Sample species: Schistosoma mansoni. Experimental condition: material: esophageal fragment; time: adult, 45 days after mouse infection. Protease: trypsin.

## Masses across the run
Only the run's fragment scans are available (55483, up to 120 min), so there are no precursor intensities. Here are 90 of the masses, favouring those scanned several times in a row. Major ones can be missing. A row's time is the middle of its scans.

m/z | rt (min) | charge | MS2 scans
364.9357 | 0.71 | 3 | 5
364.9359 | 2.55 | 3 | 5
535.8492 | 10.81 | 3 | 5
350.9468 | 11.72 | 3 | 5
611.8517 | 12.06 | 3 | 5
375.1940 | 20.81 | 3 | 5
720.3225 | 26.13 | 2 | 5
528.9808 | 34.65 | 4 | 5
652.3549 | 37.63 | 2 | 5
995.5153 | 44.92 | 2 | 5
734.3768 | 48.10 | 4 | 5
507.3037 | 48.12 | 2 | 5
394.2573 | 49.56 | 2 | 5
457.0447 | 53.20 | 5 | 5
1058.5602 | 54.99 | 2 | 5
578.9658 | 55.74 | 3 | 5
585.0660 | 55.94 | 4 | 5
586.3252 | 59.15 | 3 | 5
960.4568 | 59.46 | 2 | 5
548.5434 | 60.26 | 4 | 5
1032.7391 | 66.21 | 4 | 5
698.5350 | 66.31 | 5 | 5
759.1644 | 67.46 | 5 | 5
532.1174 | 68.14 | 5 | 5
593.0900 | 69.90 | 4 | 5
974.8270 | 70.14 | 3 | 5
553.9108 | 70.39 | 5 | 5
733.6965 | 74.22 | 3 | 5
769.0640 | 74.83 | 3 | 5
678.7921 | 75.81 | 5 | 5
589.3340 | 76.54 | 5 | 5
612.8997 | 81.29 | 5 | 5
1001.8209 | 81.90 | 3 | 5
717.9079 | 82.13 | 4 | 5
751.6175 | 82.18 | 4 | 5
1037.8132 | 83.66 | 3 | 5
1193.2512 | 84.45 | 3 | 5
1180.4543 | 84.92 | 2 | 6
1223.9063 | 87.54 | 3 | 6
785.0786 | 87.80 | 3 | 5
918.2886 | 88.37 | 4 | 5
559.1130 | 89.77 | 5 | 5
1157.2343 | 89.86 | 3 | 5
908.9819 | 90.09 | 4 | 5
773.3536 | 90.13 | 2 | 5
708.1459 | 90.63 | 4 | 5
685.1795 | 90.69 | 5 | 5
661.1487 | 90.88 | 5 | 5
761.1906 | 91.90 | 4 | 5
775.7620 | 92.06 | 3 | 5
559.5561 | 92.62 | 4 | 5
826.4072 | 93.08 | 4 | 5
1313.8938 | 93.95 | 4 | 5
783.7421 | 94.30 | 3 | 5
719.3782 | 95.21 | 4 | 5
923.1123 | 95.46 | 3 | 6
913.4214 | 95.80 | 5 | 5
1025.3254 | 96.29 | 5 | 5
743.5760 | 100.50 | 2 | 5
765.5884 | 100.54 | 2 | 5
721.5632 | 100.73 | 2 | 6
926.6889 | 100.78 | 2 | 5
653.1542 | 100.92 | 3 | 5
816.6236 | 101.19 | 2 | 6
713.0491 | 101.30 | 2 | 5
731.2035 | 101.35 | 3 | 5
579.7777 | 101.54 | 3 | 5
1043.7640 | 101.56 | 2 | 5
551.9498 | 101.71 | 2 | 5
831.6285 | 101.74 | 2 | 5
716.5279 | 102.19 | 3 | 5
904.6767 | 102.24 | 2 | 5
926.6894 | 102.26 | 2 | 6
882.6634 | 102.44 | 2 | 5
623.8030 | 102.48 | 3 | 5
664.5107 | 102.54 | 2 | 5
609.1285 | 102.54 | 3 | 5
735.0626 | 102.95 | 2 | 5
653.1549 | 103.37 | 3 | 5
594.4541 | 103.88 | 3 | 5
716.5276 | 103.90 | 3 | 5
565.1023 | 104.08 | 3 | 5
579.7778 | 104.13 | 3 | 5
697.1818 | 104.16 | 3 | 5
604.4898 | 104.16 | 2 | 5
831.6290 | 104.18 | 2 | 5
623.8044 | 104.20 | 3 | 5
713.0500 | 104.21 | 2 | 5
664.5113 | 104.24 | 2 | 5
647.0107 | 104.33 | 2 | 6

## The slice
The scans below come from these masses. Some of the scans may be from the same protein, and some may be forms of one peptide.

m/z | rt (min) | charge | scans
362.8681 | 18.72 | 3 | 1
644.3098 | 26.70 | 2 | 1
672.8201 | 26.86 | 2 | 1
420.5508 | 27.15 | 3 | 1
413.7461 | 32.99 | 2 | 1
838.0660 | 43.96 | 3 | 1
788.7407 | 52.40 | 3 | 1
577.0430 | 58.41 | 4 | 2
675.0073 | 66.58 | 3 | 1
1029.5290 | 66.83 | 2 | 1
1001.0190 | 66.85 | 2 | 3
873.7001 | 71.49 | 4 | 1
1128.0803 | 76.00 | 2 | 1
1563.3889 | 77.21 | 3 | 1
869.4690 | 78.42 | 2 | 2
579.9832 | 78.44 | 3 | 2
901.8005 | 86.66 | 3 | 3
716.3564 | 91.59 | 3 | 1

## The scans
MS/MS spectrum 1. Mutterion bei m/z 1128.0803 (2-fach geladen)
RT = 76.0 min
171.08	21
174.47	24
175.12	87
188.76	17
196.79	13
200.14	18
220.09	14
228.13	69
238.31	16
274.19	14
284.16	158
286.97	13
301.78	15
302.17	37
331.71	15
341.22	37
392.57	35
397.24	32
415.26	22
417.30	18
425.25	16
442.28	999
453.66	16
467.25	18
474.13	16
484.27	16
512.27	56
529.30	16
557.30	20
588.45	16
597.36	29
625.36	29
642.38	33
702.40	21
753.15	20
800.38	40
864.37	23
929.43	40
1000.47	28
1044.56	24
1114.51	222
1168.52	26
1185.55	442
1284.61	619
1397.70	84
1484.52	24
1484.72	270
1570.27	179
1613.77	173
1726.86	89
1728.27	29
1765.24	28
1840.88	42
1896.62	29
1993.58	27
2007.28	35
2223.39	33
Fragment ions: 175.12 y1 +R | 274.19 y2 +V | 442.28 y4 +PA | 557.30 y5 +D | 800.38 y7 +NE | 929.43 y8 +E | 1000.47 y9 +A | 1114.51 y10 +N | 1185.55 y11 +A | 1284.61 y12 +V | 1397.70 y13 +I | 1484.72 y14 +S | 1613.77 y15 +E | 1726.86 y16 +L | 1840.88 y17 +N | 302.17 b3 +STL | 415.26 b4 +L | 529.30 b5 +N | 642.38 b6 +L | 425.25 y4-17 | 1168.52 y11-17 | 171.08 b2-18 | 284.16 b3-18 | 397.24 b4-18 | 512.27 b5-17 | 625.36 b6-17 | 200.14 LN-28 internal | 228.13 LN internal | 341.22 LLN internal
Plausible peptides:
1. STLLNLESIVANAENEDPAVR 0.99

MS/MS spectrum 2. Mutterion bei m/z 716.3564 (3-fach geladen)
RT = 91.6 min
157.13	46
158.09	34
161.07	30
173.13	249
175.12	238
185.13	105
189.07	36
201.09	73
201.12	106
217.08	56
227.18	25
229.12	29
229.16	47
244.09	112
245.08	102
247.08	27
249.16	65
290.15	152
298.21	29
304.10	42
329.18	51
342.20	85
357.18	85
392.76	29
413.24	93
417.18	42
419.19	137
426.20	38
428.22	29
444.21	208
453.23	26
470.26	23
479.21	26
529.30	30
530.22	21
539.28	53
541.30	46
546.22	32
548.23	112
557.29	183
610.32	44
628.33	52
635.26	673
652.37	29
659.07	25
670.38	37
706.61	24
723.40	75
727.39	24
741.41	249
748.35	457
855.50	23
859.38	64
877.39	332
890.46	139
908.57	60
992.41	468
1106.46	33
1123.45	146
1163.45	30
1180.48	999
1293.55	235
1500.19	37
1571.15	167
Fragment ions: 175.12 y1 +R | 290.15 y2 +D | 419.19 y3 +E | 548.23 y4 +E | 635.26 y5 +S | 748.35 y6 +L | 877.39 y7 +E | 992.41 y8 +D | 1123.45 y9 +M | 1180.48 y10 +G | 1293.55 y11 +L | 201.12 b2 +SL | 329.18 b3 +Q | 444.21 b4 +D | 557.29 b5 +I | 670.38 b6 +I | 741.41 b7 +A | 158.09 y1-17 | 530.22 y4-18 | 859.38 y7-18 | 1163.45 y10-17 | 426.20 b4-18 | 539.28 b5-18 | 652.37 b6-18 | 723.40 b7-18 | 173.13 a2 | 529.30 a5 | 157.13 IA-28 internal | 161.07 GM-28 internal | 185.13 IA internal | 189.07 GM internal | 217.08 SE internal | 227.18 II internal | 229.12 DI internal | 244.09 QD internal | 245.08 DE internal | 247.08 MD internal | 298.21 IIA internal | 304.10 GMD internal | 342.20 DII internal | 357.18 LQD internal | 413.24 DIIA internal | 417.18 LGMD internal | 470.26 LQDI internal
Plausible peptides:
1. SLQDIIAILGMDELSEEDR 0.99

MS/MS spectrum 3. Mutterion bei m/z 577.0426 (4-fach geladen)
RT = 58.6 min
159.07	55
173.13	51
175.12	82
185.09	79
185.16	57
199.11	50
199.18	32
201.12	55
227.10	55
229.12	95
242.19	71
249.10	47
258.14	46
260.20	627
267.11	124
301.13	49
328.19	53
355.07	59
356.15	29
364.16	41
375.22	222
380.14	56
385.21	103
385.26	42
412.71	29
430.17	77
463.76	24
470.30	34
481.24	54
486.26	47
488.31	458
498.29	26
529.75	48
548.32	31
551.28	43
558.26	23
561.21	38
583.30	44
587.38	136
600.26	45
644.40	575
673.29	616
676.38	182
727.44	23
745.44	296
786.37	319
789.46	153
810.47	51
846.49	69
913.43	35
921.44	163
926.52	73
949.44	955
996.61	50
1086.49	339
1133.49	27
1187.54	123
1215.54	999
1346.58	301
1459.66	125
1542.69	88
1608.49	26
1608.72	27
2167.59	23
Fragment ions: 260.20 y2 +LK | 375.22 y3 +D | 488.31 y4 +I | 587.38 y5 +V | 644.40 y6 +G | 745.44 y7 +T | 846.49 y8 +T | 583.30 y15^3 | 558.26 b5 | 673.29 b6 +D | 786.37 b7 +L | 949.44 b8 +Y | 1086.49 b9 +H | 1215.54 b10 +E | 1346.58 b11 +M | 1459.66 b12 +I | 242.19 y2-18 | 470.30 y4-18 | 727.44 y7-18 | 1542.69 b13-18 | 921.44 a8 | 1187.54 a10 | 159.07 TG internal | 201.12 DL-28 internal | 229.12 DL internal | 249.10 HE-18 internal | 258.14 TGV internal | 267.11 HE internal | 301.13 YH internal | 328.19 VID internal | 385.21 GVID internal | 430.17 YHE internal | 561.21 YHEM internal
Plausible peptides:
1. TREGNDLYHEMITTGVIDLK 0.99

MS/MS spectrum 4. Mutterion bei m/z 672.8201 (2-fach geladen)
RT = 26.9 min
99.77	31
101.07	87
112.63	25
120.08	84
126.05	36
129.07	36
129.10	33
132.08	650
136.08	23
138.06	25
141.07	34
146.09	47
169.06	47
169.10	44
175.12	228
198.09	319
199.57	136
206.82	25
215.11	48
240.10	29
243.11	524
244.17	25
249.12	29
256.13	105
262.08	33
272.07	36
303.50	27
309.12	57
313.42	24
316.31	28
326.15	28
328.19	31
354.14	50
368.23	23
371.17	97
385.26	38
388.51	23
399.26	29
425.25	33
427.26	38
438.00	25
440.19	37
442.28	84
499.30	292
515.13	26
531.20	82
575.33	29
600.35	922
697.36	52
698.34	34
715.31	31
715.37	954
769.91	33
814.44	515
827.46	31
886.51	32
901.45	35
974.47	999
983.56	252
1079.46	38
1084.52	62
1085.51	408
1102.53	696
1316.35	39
Fragment ions: 175.12 y1 +R | 385.26 y3 +PI | 442.28 y4 +G | 499.30 y5 +G | 600.35 y6 +T | 715.37 y7 +D | 814.44 y8 +V | 974.47 y9 +C[Carbamidomethyl] | 1102.53 y10 +Q | 243.11 b2 +[Carbamidomethyl]-GQ | 371.17 b3 +Q | 531.20 b4 +C[Carbamidomethyl] | 368.23 y3-17 | 425.25 y4-17 | 697.36 y7-18 | 698.34 y7-17 | 1084.52 y10-18 | 1085.51 y10-17 | 354.14 b3-17 | 215.11 a2 | 101.07 imm Q
Plausible peptides:
1. [Carbamidomethyl]-GQQC[Carbamidomethyl]VDTGGPIR 0.70

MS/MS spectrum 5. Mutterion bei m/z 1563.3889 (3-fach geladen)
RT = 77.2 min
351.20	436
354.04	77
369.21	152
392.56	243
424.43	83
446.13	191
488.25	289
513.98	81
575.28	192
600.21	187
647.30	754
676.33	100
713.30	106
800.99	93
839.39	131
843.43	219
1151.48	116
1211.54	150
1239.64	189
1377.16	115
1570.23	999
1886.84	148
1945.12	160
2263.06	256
Fragment ions: none
Plausible peptides: no confident match

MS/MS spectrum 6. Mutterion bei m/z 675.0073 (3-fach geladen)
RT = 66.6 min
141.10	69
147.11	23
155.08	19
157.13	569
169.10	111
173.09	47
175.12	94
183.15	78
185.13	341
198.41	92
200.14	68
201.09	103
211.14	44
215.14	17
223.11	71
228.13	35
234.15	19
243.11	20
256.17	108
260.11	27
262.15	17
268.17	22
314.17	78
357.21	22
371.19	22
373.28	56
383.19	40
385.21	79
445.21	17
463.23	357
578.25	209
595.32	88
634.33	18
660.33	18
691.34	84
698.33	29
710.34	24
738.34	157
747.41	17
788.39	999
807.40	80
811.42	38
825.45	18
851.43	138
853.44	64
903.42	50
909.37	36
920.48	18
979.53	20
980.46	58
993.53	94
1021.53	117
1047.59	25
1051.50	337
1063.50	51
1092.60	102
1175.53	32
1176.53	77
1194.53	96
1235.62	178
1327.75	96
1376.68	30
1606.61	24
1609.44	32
Fragment ions: 175.12 y1 +R | 262.15 y2 +S | 463.23 y4 +SN | 578.25 y5 +D | 691.34 y6 +L | 788.39 y7 +P | 903.42 y8 +D | 185.13 b2 +AI | 256.17 b3 +A | 853.44 b8 | 1021.53 b10 +PA | 1235.62 b12 +VD | 445.21 y4-18 | 157.13 a2 | 825.45 a8 | 141.10 PA-28 internal | 169.10 PA internal | 183.15 PL-28 internal | 211.14 PL internal | 268.17 PAV internal | 383.19 PAVD internal
Plausible peptides:
1. AIAELGIYPAVDPLDSNSR plus a sodium ion in place of a proton (+21.982 Da), site not determined 0.90

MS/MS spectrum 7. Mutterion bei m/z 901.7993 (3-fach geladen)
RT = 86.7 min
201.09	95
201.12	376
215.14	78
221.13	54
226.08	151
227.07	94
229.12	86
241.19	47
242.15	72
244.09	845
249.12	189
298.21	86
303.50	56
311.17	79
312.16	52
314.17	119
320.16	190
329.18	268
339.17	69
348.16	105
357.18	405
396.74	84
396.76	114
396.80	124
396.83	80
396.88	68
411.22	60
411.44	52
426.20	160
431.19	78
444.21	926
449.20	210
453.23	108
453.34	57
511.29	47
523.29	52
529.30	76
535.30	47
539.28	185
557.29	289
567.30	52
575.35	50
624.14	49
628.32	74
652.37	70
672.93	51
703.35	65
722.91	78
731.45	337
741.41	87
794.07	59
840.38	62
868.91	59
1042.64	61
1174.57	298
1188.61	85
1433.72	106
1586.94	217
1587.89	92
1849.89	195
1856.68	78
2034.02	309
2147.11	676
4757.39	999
Relative to scan 2, the neutral mass is about 556.33 Da heavier. Recurring here: scan 2's b2, b3, b4, b5 and b7. Moved by the same mass: scan 2's y1 to 731.45 (y6 here), y7 to 1433.72 (y12 here), y11 to 1849.89 (y16 here).
Fragment ions: 575.35 y5 | 731.45 y6 +R | 1433.72 y12 | 868.91 y15^2 +GMD | 1849.89 y16 +L | 2034.02 y18 +AI | 2147.11 y19 +I | 201.12 b2 +SL | 329.18 b3 +Q | 444.21 b4 +D | 557.29 b5 +I | 741.41 b7 +IA | 1174.57 y10-17 | 311.17 b3-18 | 312.16 b3-17 | 426.20 b4-18 | 539.28 b5-18 | 652.37 b6-18 | 529.30 a5 | 215.14 LT internal | 229.12 DI internal | 242.15 LQ internal | 244.09 QD internal | 298.21 IIA internal | 357.18 LQD internal
Plausible peptides:
1. SLQDIIAILGMDELSEEDRLTVSR 0.99

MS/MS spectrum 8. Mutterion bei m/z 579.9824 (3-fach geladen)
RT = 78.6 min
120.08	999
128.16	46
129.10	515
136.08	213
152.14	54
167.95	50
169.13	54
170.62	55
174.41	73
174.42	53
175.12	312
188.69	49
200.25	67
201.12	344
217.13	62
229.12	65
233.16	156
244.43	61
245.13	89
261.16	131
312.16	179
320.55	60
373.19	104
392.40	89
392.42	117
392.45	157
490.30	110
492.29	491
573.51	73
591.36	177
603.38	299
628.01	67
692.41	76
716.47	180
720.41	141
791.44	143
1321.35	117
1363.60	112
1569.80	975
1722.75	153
Fragment ions: 175.12 y1 +R | 492.29 y4 +FIG | 591.36 y5 +V | 720.41 y6 +E | 791.44 y7 +A | 261.16 b2 +FL | 233.16 a2 | 373.19 QPF internal | 120.08 imm F
Plausible peptides:
1. FLSQPFQVAEVFIGR 0.90

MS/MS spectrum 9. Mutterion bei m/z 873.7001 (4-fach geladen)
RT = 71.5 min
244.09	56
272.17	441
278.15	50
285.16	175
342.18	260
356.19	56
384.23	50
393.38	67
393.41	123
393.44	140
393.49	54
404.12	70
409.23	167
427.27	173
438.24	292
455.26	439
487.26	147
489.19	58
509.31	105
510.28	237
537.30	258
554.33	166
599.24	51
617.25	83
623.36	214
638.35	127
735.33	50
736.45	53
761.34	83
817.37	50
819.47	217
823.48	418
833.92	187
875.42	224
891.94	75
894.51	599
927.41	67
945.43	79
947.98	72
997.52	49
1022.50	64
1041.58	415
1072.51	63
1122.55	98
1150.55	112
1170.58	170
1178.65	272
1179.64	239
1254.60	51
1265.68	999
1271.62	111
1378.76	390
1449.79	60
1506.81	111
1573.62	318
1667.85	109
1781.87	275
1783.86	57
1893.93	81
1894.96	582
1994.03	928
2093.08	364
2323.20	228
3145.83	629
Fragment ions: 272.17 y2 +PR | 409.23 y3 +H | 510.28 y4 +T | 623.36 y5 +L | 736.45 y6 +L | 823.48 y7 +S | 894.51 y8 +A | 1041.58 y9 +F | 1178.65 y10 +H | 1265.68 y11 +S | 1378.76 y12 +L | 1449.79 y13 +A | 1506.81 y14 +G | 833.92 y15^2 +C[Carbamidomethyl] | 1781.87 y16 +D | 1894.96 y17 +L | 947.98 y17^2 | 1994.03 y18 +V | 997.52 y18^2 | 2093.08 y19 +V | 342.18 b4 | 455.26 b5 +I | 554.33 b6 +V | 1170.58 b12 | 1271.62 b13 +T | 438.24 b5-17 | 537.30 b6-17 | 638.35 b7-17 | 1254.60 b13-17 | 427.27 a5 | 244.09 DQ internal | 285.16 GNI internal | 384.23 VGNI internal | 404.12 DC[Carbamidomethyl]GA internal
Plausible peptides:
1. AVGNIVTGSDQQTQVVLDC[Carbamidomethyl]GALSHFASLLTHPR 0.99

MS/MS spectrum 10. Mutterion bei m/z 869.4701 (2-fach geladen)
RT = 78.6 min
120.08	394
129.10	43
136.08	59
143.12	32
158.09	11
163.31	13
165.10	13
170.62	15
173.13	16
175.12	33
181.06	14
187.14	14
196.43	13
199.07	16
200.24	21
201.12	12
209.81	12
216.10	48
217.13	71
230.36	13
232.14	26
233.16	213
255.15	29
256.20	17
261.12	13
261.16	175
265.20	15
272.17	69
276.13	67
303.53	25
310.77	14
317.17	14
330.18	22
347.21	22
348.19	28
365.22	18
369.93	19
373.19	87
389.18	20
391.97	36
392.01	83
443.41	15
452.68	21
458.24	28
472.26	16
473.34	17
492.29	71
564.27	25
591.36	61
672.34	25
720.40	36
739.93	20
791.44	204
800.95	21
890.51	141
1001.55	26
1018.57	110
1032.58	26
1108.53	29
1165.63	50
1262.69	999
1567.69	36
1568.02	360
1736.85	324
The same neutral mass as scan 8, at another charge and at about the same time. The peaks in common include that scan's b2, y1, y4, y5, y6 and y7.
Fragment ions: 175.12 y1 +R | 232.14 y2 +G | 492.29 y4 +FI | 591.36 y5 +V | 720.40 y6 +E | 791.44 y7 +A | 890.51 y8 +V | 1018.57 y9 +Q | 1165.63 y10 +F | 1262.69 y11 +P | 261.16 b2 +FL | 348.19 b3 +S | 158.09 y1-17 | 1001.55 y9-17 | 330.18 b3-18 | 458.24 b4-18 | 233.16 a2 | 173.13 LS-28 internal | 201.12 LS internal | 216.10 SQ internal | 276.13 FQ internal | 373.19 QPF internal | 472.26 PFQV internal | 672.34 PFQVAE internal | 120.08 imm F
Plausible peptides:
1. FLSQPFQVAEVFIGR 0.99

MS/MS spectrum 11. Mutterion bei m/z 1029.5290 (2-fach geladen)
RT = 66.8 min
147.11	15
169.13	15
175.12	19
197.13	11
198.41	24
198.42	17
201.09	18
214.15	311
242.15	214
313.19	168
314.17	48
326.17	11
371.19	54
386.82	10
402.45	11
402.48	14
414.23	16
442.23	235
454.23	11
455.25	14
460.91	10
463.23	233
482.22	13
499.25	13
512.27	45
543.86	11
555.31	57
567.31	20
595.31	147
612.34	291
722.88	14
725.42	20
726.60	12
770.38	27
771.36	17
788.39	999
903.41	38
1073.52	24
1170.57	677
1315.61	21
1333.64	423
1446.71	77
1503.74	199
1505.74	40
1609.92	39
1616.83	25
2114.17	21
Against scan 6, the neutral mass is about 35.04 Da heavier. Recurring here: scan 6's y1, y4, y7 and y8.
Fragment ions: 175.12 y1 +R | 463.23 y4 +SNS | 788.39 y7 +PLD | 903.41 y8 +D | 1073.52 y10 +AV | 1170.57 y11 +P | 1333.64 y12 +Y | 1446.71 y13 +I | 1503.74 y14 +G | 1616.83 y15 +L | 242.15 b2 +[Carbamidomethyl]-AI | 313.19 b3 +A | 442.23 b4 +E | 555.31 b5 +L | 612.34 b6 +G | 725.42 b7 +I | 770.38 y7-18 | 771.36 y7-17 | 214.15 a2 | 414.23 a4 | 201.09 AE internal | 314.17 IAE internal | 326.17 DPL internal | 371.19 AELG internal
Plausible peptides:
1. [Carbamidomethyl]-AIAELGIYPAVDPLDSNSR 0.70

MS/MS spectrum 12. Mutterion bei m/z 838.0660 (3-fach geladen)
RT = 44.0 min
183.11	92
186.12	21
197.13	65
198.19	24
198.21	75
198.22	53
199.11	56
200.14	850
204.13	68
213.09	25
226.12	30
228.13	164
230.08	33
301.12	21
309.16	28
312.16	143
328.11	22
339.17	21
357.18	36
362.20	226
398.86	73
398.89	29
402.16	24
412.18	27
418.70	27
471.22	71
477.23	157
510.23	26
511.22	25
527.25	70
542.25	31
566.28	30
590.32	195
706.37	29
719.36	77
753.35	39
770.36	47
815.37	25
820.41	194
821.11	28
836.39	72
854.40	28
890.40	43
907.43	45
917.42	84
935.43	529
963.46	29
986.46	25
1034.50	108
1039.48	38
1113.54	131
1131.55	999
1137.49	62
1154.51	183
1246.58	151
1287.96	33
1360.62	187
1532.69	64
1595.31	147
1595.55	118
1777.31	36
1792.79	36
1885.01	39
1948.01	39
Fragment ions: 204.13 y2 +GK | 362.20 y4 +GT | 477.23 y5 +D | 590.32 y6 +I | 719.36 y7 +E | 820.41 y8 +T | 935.43 y9 +D | 1034.50 y10 +V | 1131.55 y11 +P | 566.28 y11^2 | 1246.58 y12 +D | 1360.62 y13 +N | 228.13 b2 +NI | 186.12 y2-18 | 917.42 y9-18 | 1113.54 y11-18 | 200.14 a2 | 197.13 PV internal | 199.11 PT internal | 213.09 DP internal | 226.12 PQ internal | 230.08 ND internal | 301.12 AND internal | 312.16 DPV internal | 357.18 PTGT internal | 402.16 TAND internal | 471.22 PTGTN internal | 542.25 PVDTE internal
Plausible peptides:
1. NIPTGTNGPQTANDPVDTEIDGTGK 0.99

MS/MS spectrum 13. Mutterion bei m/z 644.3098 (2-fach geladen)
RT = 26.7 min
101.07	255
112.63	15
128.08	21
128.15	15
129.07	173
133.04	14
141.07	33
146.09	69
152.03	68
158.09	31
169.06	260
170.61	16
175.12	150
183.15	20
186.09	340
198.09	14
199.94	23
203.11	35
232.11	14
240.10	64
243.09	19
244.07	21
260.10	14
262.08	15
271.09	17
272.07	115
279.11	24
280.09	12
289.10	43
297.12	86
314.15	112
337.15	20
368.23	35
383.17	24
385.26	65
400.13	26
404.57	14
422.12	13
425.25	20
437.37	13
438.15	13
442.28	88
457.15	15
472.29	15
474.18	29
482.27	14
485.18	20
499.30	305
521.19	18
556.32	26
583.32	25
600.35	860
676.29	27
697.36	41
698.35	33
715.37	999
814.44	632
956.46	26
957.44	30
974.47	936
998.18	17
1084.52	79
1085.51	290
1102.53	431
Fragment ions: 175.12 y1 +R | 385.26 y3 +PI | 442.28 y4 +G | 499.30 y5 +G | 600.35 y6 +T | 715.37 y7 +D | 814.44 y8 +V | 974.47 y9 +C[Carbamidomethyl] | 1102.53 y10 +Q | 186.09 b2 +GQ | 314.15 b3 +Q | 474.18 b4 +C[Carbamidomethyl] | 368.23 y3-17 | 425.25 y4-17 | 482.27 y5-17 | 583.32 y6-17 | 697.36 y7-18 | 698.35 y7-17 | 956.46 y9-18 | 957.44 y9-17 | 1084.52 y10-18 | 1085.51 y10-17 | 169.06 b2-17 | 297.12 b3-17 | 457.15 b4-17 | 158.09 a2 | 232.11 C[Carbamidomethyl]V-28 internal | 260.10 C[Carbamidomethyl]V internal | 289.10 QC[Carbamidomethyl] internal | 101.07 imm Q | 133.04 imm C(cam)
Plausible peptides:
1. GQQC[Carbamidomethyl]VDTGGPIR 0.99

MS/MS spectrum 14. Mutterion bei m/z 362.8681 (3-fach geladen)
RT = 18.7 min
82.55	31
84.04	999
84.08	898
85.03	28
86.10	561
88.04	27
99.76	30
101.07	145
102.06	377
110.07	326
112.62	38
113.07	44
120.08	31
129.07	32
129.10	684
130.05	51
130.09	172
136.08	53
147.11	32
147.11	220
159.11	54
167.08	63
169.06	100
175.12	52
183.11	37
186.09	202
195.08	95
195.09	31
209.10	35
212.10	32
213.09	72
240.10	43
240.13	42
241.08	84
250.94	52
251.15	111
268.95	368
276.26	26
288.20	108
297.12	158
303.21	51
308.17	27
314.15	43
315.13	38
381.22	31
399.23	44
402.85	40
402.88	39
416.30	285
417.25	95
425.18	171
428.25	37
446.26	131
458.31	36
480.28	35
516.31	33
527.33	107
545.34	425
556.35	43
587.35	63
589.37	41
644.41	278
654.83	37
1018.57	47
Fragment ions: 147.11 y1 +K | 303.21 y2 +R | 416.30 y3 +L | 545.34 y4 +E | 644.41 y5 +V | 315.13 b3 +QEG | 129.10 y1-18 | 130.09 y1-17 | 527.33 y4-18 | 240.10 b2-18 | 241.08 b2-17 | 297.12 b3-18 | 425.18 b4-18 | 101.07 a1 | 381.22 ELR-18 internal | 399.23 ELR internal | 84.04 imm E-18 | 84.08 imm K-17 | 86.10 imm L/I | 102.06 imm E
Plausible peptides:
1. QEGQVELRK 0.99

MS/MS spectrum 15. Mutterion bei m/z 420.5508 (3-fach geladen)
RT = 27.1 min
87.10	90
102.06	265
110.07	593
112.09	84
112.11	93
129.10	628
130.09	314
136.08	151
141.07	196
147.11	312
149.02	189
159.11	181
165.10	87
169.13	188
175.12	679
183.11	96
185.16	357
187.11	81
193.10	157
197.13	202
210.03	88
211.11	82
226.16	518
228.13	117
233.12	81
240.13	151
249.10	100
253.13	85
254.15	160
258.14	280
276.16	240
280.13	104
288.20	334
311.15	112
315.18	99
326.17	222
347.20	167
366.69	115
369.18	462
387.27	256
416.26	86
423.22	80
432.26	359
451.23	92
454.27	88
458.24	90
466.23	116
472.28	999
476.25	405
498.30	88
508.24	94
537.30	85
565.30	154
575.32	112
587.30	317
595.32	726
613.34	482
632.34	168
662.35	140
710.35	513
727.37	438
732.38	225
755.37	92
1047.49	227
Fragment ions: 175.12 y1 +R | 432.26 y4 +SVA | 595.32 y5 +Y | 732.38 y6 +H | 366.69 y6^2 | 1047.49 y9 +GEE | 185.16 a2 | 240.13 SVA-18 internal | 258.14 SVA internal | 102.06 imm E | 110.07 imm H | 112.09 imm R-17 | 136.08 imm Y
Plausible peptides:
1. IVGEEHYSVAR 0.99

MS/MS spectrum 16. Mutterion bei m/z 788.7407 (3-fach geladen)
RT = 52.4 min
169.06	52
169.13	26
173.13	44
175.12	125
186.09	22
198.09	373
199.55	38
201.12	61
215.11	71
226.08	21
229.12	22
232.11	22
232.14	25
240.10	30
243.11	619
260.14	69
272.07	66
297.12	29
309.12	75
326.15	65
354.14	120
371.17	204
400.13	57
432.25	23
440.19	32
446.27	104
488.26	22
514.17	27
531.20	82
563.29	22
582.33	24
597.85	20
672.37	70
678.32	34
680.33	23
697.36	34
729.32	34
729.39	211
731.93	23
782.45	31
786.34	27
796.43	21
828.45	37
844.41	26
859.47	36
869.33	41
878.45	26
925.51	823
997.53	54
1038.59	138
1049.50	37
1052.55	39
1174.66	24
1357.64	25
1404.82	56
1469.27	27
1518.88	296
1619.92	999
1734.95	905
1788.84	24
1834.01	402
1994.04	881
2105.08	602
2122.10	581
Fragment ions: 175.12 y1 +R | 232.14 y2 +G | 446.27 y4 +TL | 672.37 y6 +PE | 729.39 y7 +G | 828.45 y8 +V | 925.51 y9 +P | 1038.59 y10 +I | 597.85 y11^2 +R | 1404.82 y13 +PI | 1518.88 y15 +GG | 1619.92 y16 +T | 1734.95 y17 +D | 1834.01 y18 +V | 1994.04 y19 +C[Carbamidomethyl] | 997.53 y19^2 | 2122.10 y20 +Q | 243.11 b2 +[Carbamidomethyl]-GQ | 371.17 b3 +Q | 531.20 b4 +C[Carbamidomethyl] | 859.47 y17-17^2 | 2105.08 y20-17 | 1052.55 y20-18^2 | 226.08 b2-17 | 354.14 b3-17 | 514.17 b4-17 | 215.11 a2
Plausible peptides:
1. [Carbamidomethyl]-GQQC[Carbamidomethyl]VDTGGPIRIPVGPETLGR 0.65

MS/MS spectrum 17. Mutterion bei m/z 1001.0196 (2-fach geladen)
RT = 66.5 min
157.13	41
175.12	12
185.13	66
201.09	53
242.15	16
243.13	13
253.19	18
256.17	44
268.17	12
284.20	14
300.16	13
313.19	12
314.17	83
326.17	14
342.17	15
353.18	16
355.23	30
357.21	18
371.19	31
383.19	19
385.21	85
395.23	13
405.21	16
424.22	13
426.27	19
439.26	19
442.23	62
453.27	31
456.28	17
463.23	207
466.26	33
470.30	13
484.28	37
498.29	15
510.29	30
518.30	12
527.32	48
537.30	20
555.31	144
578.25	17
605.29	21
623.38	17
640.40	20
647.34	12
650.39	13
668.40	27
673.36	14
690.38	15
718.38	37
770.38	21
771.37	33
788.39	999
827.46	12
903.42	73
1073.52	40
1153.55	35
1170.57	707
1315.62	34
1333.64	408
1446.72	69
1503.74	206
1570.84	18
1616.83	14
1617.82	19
Against scan 6, the neutral mass is about 21.98 Da lighter. The peaks in common include scan 6's b2, b3, y1, y4, y5, y7 and y8.
Fragment ions: 175.12 y1 +R | 463.23 y4 +SNS | 578.25 y5 +D | 788.39 y7 +PL | 903.42 y8 +D | 1073.52 y10 +AV | 1170.57 y11 +P | 1333.64 y12 +Y | 1446.72 y13 +I | 1503.74 y14 +G | 1616.83 y15 +L | 185.13 b2 +AI | 256.17 b3 +A | 385.21 b4 +E | 498.29 b5 +L | 555.31 b6 +G | 668.40 b7 +I | 770.38 y7-18 | 771.37 y7-17 | 1153.55 y11-17 | 1315.62 y12-18 | 537.30 b6-18 | 650.39 b7-18 | 157.13 a2 | 357.21 a4 | 470.30 a5 | 527.32 a6 | 640.40 a7 | 201.09 AE internal | 243.13 EL internal | 268.17 PAV internal | 284.20 LGI internal | 300.16 ELG internal | 314.17 IAE internal | 326.17 DPL internal | 371.19 AELG internal | 383.19 PAVD internal | 1617.82 y15 iso1
Plausible peptides:
1. AIAELGIYPAVDPLDSNSR 0.99

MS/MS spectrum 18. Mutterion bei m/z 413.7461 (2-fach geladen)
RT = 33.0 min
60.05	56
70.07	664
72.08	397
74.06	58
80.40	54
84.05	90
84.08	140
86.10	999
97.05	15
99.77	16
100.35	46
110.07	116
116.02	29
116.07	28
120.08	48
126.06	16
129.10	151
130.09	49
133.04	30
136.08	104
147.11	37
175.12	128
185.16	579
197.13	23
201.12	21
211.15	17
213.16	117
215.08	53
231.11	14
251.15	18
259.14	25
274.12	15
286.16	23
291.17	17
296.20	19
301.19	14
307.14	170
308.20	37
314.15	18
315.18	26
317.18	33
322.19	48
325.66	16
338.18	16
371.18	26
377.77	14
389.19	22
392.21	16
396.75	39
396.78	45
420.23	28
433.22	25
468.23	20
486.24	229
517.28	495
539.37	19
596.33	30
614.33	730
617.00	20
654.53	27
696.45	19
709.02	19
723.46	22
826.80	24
Fragment ions: 147.11 y1 +K | 307.14 y2 +C[Carbamidomethyl] | 420.23 y3 +L | 517.28 y4 +P | 259.14 y4^2 | 614.33 y5 +P | 213.16 b2 +VI | 129.10 y1-18 | 130.09 y1-17 | 185.16 a2 | 211.15 IP internal | 274.12 LC[Carbamidomethyl] internal | 308.20 IPP internal | 371.18 PLC[Carbamidomethyl] internal | 468.23 PPLC[Carbamidomethyl] internal | 70.07 imm P | 72.08 imm V | 84.08 imm K-17 | 86.10 imm L/I | 133.04 imm C(cam)
Plausible peptides:
1. VIPPLC[Carbamidomethyl]K 0.99

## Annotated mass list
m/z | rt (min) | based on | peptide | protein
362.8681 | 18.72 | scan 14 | QEGQVELRK | Importin subunit alpha (G4LY37)
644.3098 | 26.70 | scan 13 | GQQC[Carbamidomethyl]VDTGGPIR | ATP synthase subunit beta (A0A3Q0KEM2)
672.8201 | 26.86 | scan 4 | [Carbamidomethyl]-GQQC[Carbamidomethyl]VDTGGPIR (uncertain) | ATP synthase subunit beta (A0A3Q0KEM2), if the peptide is right
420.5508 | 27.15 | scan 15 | IVGEEHYSVAR | ATP synthase subunit beta (A0A3Q0KEM2)
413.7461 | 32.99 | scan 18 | VIPPLC[Carbamidomethyl]K | Importin subunit alpha (G4LY37)
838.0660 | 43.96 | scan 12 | NIPTGTNGPQTANDPVDTEIDGTGK | Importin subunit alpha (G4LY37)
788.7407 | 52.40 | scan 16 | [Carbamidomethyl]-GQQC[Carbamidomethyl]VDTGGPIRIPVGPETLGR (uncertain) | ATP synthase subunit beta (A0A3Q0KEM2), if the peptide is right
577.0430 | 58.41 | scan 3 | TREGNDLYHEMITTGVIDLK | ATP synthase subunit beta (A0A3Q0KEM2)
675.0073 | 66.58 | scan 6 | AIAELGIYPAVDPLDSNSR with a sodium ion in place of a proton (+21.982 Da); the site is not settled | ATP synthase subunit beta (A0A3Q0KEM2)
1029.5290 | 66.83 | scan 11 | [Carbamidomethyl]-AIAELGIYPAVDPLDSNSR (uncertain) | ATP synthase subunit beta (A0A3Q0KEM2), if the peptide is right
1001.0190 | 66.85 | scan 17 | AIAELGIYPAVDPLDSNSR | ATP synthase subunit beta (A0A3Q0KEM2)
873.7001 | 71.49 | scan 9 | AVGNIVTGSDQQTQVVLDC[Carbamidomethyl]GALSHFASLLTHPR | Importin subunit alpha (G4LY37)
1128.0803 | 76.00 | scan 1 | STLLNLESIVANAENEDPAVR | Importin subunit alpha (G4LY37)
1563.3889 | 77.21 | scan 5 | no label | -
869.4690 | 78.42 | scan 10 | FLSQPFQVAEVFIGR | ATP synthase subunit beta (A0A3Q0KEM2)
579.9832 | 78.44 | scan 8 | FLSQPFQVAEVFIGR | ATP synthase subunit beta (A0A3Q0KEM2)
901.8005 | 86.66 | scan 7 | SLQDIIAILGMDELSEEDRLTVSR | ATP synthase subunit beta (A0A3Q0KEM2)
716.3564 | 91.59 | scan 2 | SLQDIIAILGMDELSEEDR | ATP synthase subunit beta (A0A3Q0KEM2)

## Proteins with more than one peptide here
- Scans 1, 9, 12, 14 and 18: 5 peptides of Importin subunit alpha (G4LY37). These scans cover residues 27-35, 47-92, 310-342 and 415-421 of its 537 residues.
- Scans 2, 3, 6, 7, 8, 10, 13, 15 and 17: 7 peptides of ATP synthase subunit beta (A0A3Q0KEM2). These scans cover residues 111-122, 229-248, 377-395, 401-411, 422-445 and 452-466 of its 517 residues. Scans 4, 11 and 16 may belong here too.